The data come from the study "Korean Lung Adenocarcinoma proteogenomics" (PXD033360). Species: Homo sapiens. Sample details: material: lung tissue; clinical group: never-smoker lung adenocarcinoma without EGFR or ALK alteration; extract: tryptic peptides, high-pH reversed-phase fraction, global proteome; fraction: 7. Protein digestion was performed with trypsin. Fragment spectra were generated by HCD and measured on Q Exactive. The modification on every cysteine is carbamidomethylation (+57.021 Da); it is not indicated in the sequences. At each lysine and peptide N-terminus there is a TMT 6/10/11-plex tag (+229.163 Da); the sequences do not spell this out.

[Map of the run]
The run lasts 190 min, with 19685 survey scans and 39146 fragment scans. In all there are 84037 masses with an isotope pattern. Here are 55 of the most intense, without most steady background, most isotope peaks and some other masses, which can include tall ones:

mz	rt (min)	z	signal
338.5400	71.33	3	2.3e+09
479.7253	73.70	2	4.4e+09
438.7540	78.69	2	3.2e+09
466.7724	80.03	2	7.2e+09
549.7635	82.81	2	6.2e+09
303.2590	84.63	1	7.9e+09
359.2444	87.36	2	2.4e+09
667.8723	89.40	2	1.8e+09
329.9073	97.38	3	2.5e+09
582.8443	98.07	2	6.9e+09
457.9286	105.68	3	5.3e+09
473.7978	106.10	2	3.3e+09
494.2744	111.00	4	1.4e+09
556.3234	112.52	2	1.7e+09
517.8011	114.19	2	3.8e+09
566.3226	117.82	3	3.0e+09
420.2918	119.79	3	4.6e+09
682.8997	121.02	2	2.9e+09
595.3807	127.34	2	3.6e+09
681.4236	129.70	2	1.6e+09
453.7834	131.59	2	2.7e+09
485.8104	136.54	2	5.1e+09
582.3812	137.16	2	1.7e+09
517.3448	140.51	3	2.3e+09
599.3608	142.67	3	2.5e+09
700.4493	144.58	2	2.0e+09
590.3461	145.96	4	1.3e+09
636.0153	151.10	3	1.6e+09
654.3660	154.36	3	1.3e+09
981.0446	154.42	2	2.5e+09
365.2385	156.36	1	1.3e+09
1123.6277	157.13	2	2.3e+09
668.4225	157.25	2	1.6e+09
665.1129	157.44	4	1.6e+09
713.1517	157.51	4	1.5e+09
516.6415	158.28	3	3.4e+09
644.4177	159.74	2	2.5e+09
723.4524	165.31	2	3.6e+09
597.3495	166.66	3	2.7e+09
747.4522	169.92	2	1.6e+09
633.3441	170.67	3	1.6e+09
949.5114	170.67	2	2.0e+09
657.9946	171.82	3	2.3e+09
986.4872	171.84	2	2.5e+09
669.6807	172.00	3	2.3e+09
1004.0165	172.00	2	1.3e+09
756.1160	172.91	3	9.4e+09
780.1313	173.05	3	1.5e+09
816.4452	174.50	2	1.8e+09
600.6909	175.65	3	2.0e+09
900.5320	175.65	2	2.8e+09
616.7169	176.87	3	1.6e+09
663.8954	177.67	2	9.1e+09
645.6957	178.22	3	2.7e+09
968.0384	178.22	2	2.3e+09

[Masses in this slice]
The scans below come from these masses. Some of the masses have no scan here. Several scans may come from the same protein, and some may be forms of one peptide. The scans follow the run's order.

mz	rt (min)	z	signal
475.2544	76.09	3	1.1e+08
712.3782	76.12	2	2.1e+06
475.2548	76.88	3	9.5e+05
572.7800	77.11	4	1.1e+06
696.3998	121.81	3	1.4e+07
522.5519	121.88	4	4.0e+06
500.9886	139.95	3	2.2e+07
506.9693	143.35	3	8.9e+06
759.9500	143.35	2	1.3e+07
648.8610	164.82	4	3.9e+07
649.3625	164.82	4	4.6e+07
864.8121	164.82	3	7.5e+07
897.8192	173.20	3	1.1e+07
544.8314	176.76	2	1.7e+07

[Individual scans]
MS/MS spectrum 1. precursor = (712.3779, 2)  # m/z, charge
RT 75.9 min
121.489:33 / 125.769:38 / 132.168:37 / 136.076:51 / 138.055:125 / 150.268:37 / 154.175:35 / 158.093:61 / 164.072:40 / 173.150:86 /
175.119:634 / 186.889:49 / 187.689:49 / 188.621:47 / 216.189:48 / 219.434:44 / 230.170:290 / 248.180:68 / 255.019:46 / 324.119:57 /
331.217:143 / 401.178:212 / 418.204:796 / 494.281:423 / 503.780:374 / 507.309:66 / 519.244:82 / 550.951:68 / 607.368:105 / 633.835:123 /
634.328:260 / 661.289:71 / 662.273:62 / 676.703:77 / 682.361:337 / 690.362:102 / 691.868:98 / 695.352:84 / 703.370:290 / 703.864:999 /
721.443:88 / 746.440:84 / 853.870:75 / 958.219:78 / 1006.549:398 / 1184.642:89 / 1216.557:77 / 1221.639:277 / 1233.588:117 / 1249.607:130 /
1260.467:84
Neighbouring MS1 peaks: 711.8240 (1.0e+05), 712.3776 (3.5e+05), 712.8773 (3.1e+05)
Explained peaks:
imm Y 136.076
y1-NH3 158.093
y1 175.119
whole tag 230.170
b1 331.217
y3-NH3 401.178
y3 418.204
b2 494.281
b6^2 503.780
b3 607.368
y5 661.289
p-H2O^2 703.370
p-NH3^2 703.864
b4-NH3 746.440
b6 1006.549
Top hit: TYIRQDNER
Estimated probability: 0.95
Source protein: Major vault protein (MVP, Q14764)

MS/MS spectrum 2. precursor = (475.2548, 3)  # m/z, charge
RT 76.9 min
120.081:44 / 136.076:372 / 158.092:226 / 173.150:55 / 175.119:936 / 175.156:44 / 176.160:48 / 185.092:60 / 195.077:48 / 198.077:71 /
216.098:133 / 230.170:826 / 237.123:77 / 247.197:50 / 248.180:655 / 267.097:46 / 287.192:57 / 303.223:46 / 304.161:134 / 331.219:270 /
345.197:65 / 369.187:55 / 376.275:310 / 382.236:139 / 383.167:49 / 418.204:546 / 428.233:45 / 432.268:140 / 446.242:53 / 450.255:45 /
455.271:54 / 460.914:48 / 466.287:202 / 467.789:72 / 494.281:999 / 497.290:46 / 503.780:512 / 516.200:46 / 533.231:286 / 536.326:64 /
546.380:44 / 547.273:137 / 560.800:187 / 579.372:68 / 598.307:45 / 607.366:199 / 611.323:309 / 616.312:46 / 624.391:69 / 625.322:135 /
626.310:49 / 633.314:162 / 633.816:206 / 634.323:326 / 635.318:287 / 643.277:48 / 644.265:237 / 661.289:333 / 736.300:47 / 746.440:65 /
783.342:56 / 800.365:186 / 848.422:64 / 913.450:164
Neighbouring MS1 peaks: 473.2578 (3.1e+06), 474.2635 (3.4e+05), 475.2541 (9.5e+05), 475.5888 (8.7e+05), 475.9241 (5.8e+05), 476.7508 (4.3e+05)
Same neutral mass as scan 1, in a different charge state. Recurring here: scan 1's b1, b2, b3, b6^2, y1, y3 and y5.
Explained peaks:
imm Y 136.076
y1-NH3 158.092
y1 175.119
whole tag 230.170
a1 303.223
y2 304.161
b1 331.219
b4^2 382.236
y3 418.204
a2 466.287
b2 494.281
b6^2 503.780
y4-NH3 516.200
y4 533.231
y8^2 547.273
b7^2 560.800
a3 579.372
b3 607.366
b8-H2O^2 616.312
b8^2 625.322
y5-H2O 643.277
y5-NH3 644.265
y5 661.289
b4-NH3 746.440
y6-NH3 800.365
y7-NH3 913.450
Top hit: TYIRQDNER
Estimated probability: 0.99
Source protein: Major vault protein (MVP, Q14764)

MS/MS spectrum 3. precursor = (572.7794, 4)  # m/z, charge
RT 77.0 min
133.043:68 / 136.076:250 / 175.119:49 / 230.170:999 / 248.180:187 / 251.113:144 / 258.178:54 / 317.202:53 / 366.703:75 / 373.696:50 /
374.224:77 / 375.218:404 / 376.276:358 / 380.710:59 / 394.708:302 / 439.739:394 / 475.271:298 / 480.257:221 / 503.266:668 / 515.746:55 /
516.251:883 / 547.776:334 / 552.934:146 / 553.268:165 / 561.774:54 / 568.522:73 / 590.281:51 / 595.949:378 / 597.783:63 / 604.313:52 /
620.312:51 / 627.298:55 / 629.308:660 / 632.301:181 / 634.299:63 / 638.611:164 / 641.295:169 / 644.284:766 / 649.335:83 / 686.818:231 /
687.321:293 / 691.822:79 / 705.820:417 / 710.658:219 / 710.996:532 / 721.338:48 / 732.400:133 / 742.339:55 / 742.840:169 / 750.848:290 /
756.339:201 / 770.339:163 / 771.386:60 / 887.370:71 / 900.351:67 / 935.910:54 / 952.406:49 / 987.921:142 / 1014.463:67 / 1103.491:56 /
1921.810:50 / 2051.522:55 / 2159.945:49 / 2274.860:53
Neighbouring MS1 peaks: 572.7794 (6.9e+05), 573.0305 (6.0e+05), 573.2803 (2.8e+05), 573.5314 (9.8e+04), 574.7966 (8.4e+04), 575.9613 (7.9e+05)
Explained peaks:
imm C(cam) 133.043
imm Y 136.076
whole tag 230.170
y2-NH3^2 258.178
b1 317.202
y4-NH3^2 366.703
b2 374.224
y4^2 375.218
y1 376.276
b5^2 394.708
y5^2 439.739
a3 475.271
b3 503.266
b7^2 516.251
y7^2 547.776
y11^3 552.934
y11^3 13C 553.268
p-NH3^4 568.522
y12^3 595.949
b8^2 597.783
y8^2 629.308
b9^2 641.295
y9^2 686.818
y9^2 13C 687.321
b10^2 705.820
y4-NH3 732.400
y10-NH3^2 742.339
y10^2 750.848
b11^2 770.339
b5-NH3 771.386
b7-NH3 1014.463
Top hit: SGEERQDYSEECGRK
Estimated probability: 0.99
Source protein: Phostensin (PPP1R18, Q6NYC8)

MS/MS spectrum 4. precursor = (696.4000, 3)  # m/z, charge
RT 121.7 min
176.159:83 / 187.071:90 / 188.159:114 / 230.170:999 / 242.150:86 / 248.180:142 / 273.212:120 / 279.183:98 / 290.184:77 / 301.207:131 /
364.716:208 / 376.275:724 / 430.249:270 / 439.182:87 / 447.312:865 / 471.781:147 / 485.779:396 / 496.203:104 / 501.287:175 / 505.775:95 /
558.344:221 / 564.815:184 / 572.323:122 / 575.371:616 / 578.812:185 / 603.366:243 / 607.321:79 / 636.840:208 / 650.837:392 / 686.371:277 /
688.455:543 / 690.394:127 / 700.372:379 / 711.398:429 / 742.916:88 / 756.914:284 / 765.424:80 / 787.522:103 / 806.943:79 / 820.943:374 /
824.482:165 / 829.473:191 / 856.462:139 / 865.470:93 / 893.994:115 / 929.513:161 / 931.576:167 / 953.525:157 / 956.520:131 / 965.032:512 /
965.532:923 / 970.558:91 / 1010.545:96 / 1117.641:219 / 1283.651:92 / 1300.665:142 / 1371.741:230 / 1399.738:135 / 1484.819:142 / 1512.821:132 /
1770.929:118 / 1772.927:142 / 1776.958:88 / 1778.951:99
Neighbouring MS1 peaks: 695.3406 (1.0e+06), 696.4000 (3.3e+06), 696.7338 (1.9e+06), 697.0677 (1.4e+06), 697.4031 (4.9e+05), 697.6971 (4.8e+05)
Explained peaks:
int. EG 187.071
whole tag 230.170
int. LQ 242.150
a1 273.212
b1 301.207
b5^2 364.716
y1 376.275
b2 430.249
y2 447.312
b7^2 485.779
b3 501.287
b8-NH3^2 505.775
y3-NH3 558.344
b4 572.323
y3 575.371
b9^2 578.812
b10^2 607.321
b11^2 650.837
y4 688.455
p-H2O^3 690.394
b12^2 700.372
b5-NH3 711.398
b13^2 756.914
y5 787.522
b14^2 820.943
b6-NH3 824.482
y14^2 829.473
b15^2 856.462
y15^2 893.994
y7 931.576
b7-NH3 953.525
b7 970.558
b8-NH3 1010.545
y9 1117.641
b11-NH3 1283.651
b11 1300.665
a12 1371.741
b12 1399.738
a13 1484.819
b13 1512.821
Top hit: AEAARIEGEGSVLQAK
Estimated probability: 0.99
Source protein: Major vault protein (MVP, Q14764)

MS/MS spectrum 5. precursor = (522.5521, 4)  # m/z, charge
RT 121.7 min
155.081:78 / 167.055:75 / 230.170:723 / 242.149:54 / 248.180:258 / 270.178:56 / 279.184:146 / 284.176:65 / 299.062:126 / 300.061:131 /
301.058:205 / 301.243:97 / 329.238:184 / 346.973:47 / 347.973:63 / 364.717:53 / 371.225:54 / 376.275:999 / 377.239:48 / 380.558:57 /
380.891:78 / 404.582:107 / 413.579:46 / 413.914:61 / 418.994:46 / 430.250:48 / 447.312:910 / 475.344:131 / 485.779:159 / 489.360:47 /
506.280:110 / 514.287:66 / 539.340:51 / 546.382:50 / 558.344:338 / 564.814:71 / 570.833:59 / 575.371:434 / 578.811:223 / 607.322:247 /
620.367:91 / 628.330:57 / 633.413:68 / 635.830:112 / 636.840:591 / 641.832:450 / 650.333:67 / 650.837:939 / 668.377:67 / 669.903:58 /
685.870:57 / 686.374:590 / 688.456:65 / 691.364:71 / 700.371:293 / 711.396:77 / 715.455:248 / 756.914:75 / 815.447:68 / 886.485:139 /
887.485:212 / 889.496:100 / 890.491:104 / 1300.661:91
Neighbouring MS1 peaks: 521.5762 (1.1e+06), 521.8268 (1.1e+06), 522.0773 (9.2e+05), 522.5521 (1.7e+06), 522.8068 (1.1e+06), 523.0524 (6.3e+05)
Same neutral mass as scan 4, at another charge and at about the same time. Shared peaks include scan 4's b11, b11^2, b12^2, b13^2, y1, y2, y3 and y4.
Explained peaks:
whole tag 230.170
int. LQ 242.149
b5^2 364.717
y1 376.275
b2 430.250
y2 447.312
b7^2 485.779
b8^2 514.287
y3-NH3 558.344
y3 575.371
b9^2 578.811
b10^2 607.322
b11-H2O^2 641.832
b11^2 650.837
y4 688.456
b12-H2O^2 691.364
b12^2 700.371
b5-NH3 711.396
b13^2 756.914
b11 1300.661
Top hit: AEAARIEGEGSVLQAK
Estimated probability: 0.99
Source protein: Major vault protein (MVP, Q14764)

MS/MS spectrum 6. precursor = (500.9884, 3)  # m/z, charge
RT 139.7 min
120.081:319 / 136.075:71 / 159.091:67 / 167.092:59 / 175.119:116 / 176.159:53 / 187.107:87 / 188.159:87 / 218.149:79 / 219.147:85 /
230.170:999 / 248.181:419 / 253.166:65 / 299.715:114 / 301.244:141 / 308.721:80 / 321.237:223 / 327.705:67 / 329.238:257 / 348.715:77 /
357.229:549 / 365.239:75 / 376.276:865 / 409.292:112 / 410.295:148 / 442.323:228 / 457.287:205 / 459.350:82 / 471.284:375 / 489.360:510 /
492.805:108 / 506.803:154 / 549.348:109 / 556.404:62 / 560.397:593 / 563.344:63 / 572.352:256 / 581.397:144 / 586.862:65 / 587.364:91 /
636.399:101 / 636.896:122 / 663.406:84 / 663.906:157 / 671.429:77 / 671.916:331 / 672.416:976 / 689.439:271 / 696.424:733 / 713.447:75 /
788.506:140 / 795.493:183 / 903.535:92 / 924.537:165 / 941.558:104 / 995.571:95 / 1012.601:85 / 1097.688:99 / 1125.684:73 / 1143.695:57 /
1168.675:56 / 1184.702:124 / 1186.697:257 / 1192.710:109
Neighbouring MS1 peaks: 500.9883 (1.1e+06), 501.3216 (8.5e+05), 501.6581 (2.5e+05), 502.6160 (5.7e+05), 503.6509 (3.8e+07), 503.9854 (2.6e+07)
Explained peaks:
whole tag 230.170
b3^2 299.715
a1 301.244
b1 329.238
b4-NH3^2 348.715
b4^2 357.229
y1 376.276
b2 442.323
b6^2 471.284
y2 489.360
b7^2 506.803
y3 560.397
b8^2 563.344
b3-NH3 581.397
y8^2 586.862
y8^2 13C 587.364
y4-H2O 671.429
y4-NH3 672.416
y4 689.439
b4-NH3 696.424
b4 713.447
y5 788.506
b5-NH3 795.493
y6 903.535
b6-NH3 924.537
b6 941.558
b7-NH3 995.571
b7 1012.601
a8 1097.688
b8 1125.684
Top hit: VLRDVEALK
Estimated probability: 0.99
Source protein: Conserved oligomeric Golgi complex subunit 7 (COG7, P83436)

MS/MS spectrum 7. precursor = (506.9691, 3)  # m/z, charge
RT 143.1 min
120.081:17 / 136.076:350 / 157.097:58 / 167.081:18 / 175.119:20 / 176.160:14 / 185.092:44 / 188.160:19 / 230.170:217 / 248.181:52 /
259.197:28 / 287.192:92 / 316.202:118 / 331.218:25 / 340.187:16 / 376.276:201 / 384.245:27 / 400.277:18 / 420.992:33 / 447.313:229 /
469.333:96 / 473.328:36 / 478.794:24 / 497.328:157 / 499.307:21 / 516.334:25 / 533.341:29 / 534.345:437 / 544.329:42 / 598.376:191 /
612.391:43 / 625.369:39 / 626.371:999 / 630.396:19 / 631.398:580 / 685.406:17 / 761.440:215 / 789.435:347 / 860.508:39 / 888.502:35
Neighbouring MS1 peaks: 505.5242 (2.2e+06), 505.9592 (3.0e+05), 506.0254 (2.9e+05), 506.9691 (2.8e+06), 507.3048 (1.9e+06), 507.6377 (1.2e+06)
Explained peaks:
imm Y 136.076
int. PS-CO 157.097
int. PS-H2O 167.081
int. PS 185.092
whole tag 230.170
a1 259.197
b1 287.192
y4^2 316.202
int. PLE 340.187
y1 376.276
b2 384.245
y2 447.313
a3 469.333
b3 497.328
y3-H2O 516.334
y3 534.345
a4 598.376
b4 626.371
y4 631.398
a5 761.440
b5 789.435
a6 860.508
b6 888.502
Top hit: GPLEYVPSAK
Estimated probability: 0.99
Source protein: Major vault protein (MVP, Q14764)

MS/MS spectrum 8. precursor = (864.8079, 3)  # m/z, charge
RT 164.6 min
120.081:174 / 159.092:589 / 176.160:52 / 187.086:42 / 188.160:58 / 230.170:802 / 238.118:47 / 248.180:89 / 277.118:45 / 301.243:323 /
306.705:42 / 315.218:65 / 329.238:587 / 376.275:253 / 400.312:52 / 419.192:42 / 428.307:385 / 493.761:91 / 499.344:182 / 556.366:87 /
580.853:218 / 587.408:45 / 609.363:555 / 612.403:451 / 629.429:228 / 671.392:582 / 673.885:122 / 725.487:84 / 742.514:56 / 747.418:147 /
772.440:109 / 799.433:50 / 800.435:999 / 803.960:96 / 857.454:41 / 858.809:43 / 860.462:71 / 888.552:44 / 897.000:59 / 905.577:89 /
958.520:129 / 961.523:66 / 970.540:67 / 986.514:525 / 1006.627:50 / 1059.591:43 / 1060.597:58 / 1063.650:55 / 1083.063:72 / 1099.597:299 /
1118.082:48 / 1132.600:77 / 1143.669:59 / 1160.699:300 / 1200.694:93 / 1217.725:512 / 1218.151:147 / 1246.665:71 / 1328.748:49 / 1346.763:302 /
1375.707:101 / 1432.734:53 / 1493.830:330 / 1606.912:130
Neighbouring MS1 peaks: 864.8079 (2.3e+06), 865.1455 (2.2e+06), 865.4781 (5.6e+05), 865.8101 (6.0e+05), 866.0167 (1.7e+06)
Explained peaks:
imm F 120.081
imm W 159.092
whole tag 230.170
int. FE 277.118
a1 301.243
y3-NH3^2 306.705
y3^2 315.218
b1 329.238
y1 376.275
a2 400.312
int. PGTY 419.192
b2 428.307
b3 499.344
b4 556.366
y8^2 580.853
y9^2 609.363
y3-NH3 612.403
y3 629.429
b5 671.392
y10^2 673.885
y4-NH3 725.487
y4 742.514
y11^2 747.418
a6 772.440
b6 800.435
y12^2 803.960
p-H2O^3 858.809
y5-NH3 888.552
y13^2 897.000
y5 905.577
a7 958.520
y14^2 961.523
b7 986.514
y6 1006.627
y7 1063.650
y17^2 1083.063
b8 1099.597
y18^2 1132.600
y8-NH3 1143.669
y8 1160.699
y9-NH3 1200.694
y9 1217.725
b9 1246.665
y10-H2O 1328.748
y10 1346.763
b10 1375.707
b11 1432.734
y11 1493.830
y12 1606.912
Top hit: VVAGDEWLFEGPGTYIPRK
Estimated probability: 0.90
Source protein: Major vault protein (MVP, Q14764)

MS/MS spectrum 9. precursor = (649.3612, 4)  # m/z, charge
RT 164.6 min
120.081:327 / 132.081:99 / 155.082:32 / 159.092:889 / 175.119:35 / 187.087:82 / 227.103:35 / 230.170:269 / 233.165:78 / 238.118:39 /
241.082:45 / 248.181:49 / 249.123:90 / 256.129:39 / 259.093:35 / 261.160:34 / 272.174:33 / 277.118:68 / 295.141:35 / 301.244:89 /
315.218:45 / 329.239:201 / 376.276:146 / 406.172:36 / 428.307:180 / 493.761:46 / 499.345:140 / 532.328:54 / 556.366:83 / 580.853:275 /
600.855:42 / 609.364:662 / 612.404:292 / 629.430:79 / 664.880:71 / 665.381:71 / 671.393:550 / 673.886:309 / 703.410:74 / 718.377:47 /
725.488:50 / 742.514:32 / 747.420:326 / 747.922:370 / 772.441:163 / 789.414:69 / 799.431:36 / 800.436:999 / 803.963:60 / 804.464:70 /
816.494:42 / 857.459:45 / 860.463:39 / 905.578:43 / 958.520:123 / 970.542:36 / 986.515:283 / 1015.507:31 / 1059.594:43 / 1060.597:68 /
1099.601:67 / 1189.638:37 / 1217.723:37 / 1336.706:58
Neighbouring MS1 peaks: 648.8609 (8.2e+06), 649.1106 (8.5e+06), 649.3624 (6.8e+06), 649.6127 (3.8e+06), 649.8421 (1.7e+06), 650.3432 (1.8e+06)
Explained peaks:
imm F 120.081
int. GP 155.082
imm W 159.092
whole tag 230.170
int. LF-CO 233.165
int. PGT-H2O 238.118
int. FE-CO 249.123
int. PGT 256.129
int. LF 261.160
int. FE 277.118
a1 301.244
y3^2 315.218
b1 329.239
y1 376.276
b2 428.307
b3 499.345
y7^2 532.328
b4 556.366
y8^2 580.853
y9-NH3^2 600.855
y9^2 609.364
y3-NH3 612.404
y3 629.430
y10-H2O^2 664.880
y10-H2O^2 13C 665.381
b5 671.393
y10^2 673.886
y4-NH3 725.488
y4 742.514
y11^2 747.420
y11^2 13C 747.922
a6 772.441
b6 800.436
y12^2 803.963
y12^2 13C 804.464
y5 905.578
a7 958.520
b7 986.515
b8 1099.601
y9 1217.723
Top hit: VVAGDEWLFEGPGTYIPRK picked at isotope +2
Estimated probability: 0.99
Source protein: Major vault protein (MVP, Q14764)

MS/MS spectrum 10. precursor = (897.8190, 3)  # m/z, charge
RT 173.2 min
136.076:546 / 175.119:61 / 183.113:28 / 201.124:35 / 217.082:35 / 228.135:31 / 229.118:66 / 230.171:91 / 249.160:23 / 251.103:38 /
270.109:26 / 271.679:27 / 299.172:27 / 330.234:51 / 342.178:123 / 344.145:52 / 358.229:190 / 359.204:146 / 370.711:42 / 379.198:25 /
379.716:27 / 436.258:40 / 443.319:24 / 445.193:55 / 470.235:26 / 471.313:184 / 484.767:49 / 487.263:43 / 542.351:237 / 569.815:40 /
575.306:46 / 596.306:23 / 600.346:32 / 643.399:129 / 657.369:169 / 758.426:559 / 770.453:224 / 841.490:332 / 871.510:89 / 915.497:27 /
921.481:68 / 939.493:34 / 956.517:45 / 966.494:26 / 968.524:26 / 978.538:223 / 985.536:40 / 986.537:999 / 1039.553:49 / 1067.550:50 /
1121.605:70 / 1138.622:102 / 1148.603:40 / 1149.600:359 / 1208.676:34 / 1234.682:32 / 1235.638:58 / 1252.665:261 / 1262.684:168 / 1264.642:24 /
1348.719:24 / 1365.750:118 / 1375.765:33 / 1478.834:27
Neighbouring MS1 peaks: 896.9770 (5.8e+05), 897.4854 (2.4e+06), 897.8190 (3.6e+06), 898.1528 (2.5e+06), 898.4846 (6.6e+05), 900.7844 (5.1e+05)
Explained peaks:
imm Y 136.076
y1 175.119
int. DI-CO 201.124
int. TD 217.082
int. IN 228.135
int. DI 229.118
whole tag 230.171
int. GLQ 299.172
a1 330.234
y3-NH3 342.178
int. DID 344.145
b1 358.229
y3 359.204
a2 443.319
int. TDID 445.193
y4-NH3 470.235
b2 471.313
y4 487.263
b3 542.351
y5 600.346
b4 643.399
y6 657.369
b5 758.426
y7 770.453
y8 841.490
b6 871.510
y9-NH3 939.493
y9 956.517
b7-H2O 968.524
b7 986.537
y10-CH4SO 1039.553
a8 1121.605
y11-CH4SO 1138.622
b8 1149.600
a9 1234.682
y12-CH4SO 1252.665
b9 1262.684
y13-CH4SO 1365.750
b10 1375.765
y14-CH4SO 1478.834
Top hit: QLATDIDYLINVM(+15.99)DALGLQPSR
Estimated probability: 0.90
Source protein: Conserved oligomeric Golgi complex subunit 7 (COG7, P83436)

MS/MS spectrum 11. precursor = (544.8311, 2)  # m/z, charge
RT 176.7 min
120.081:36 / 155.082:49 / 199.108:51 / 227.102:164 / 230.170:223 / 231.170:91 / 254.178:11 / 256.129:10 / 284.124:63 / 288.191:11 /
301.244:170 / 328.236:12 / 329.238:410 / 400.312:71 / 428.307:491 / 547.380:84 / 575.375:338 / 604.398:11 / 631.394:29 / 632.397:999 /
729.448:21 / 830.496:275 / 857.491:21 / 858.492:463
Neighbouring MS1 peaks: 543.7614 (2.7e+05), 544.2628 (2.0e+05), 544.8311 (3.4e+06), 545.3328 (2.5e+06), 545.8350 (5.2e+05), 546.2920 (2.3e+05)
Explained peaks:
imm F 120.081
int. GP 155.082
int. PE-CO 199.108
int. PE 227.102
whole tag 230.170
y2 231.170
int. GPE 284.124
a1 301.244
b1 329.238
a2 400.312
b2 428.307
a3 547.380
b3 575.375
a4 604.398
b4 632.397
b5 729.448
a6 830.496
b6 858.492
Top hit: VVFGPELV
Estimated probability: 0.99
Source protein: Major vault protein (MVP, Q14764)

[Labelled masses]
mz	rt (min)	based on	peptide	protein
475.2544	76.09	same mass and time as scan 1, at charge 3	TYIRQDNER	MVP
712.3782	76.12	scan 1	TYIRQDNER	MVP
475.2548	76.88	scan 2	TYIRQDNER	MVP
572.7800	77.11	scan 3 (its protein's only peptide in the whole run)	SGEERQDYSEECGRK	PPP1R18 (rests on one peptide)
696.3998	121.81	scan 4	AEAARIEGEGSVLQAK	MVP
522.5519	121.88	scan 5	AEAARIEGEGSVLQAK	MVP
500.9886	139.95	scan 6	VLRDVEALK	COG7
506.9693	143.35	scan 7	GPLEYVPSAK	MVP
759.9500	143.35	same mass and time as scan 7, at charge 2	GPLEYVPSAK	MVP
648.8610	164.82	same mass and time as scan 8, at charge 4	VVAGDEWLFEGPGTYIPRK	MVP
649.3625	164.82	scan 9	VVAGDEWLFEGPGTYIPRK picked at isotope +2	MVP
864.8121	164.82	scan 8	VVAGDEWLFEGPGTYIPRK	MVP
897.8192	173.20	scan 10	QLATDIDYLINVM(+15.99)DALGLQPSR	COG7
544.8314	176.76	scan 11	VVFGPELV	MVP

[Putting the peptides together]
- Scans 1, 2, 4, 5, 7, 8, 9 and 11: 5 peptides of Major vault protein (MVP, Q14764). These scans cover residues 34-42, 137-155, 361-370, 480-487 and 730-745 of its 893 residues.
- Scans 6 and 10: 2 peptides of Conserved oligomeric Golgi complex subunit 7 (COG7, P83436). These scans cover residues 69-77 and 710-731 of its 770 residues.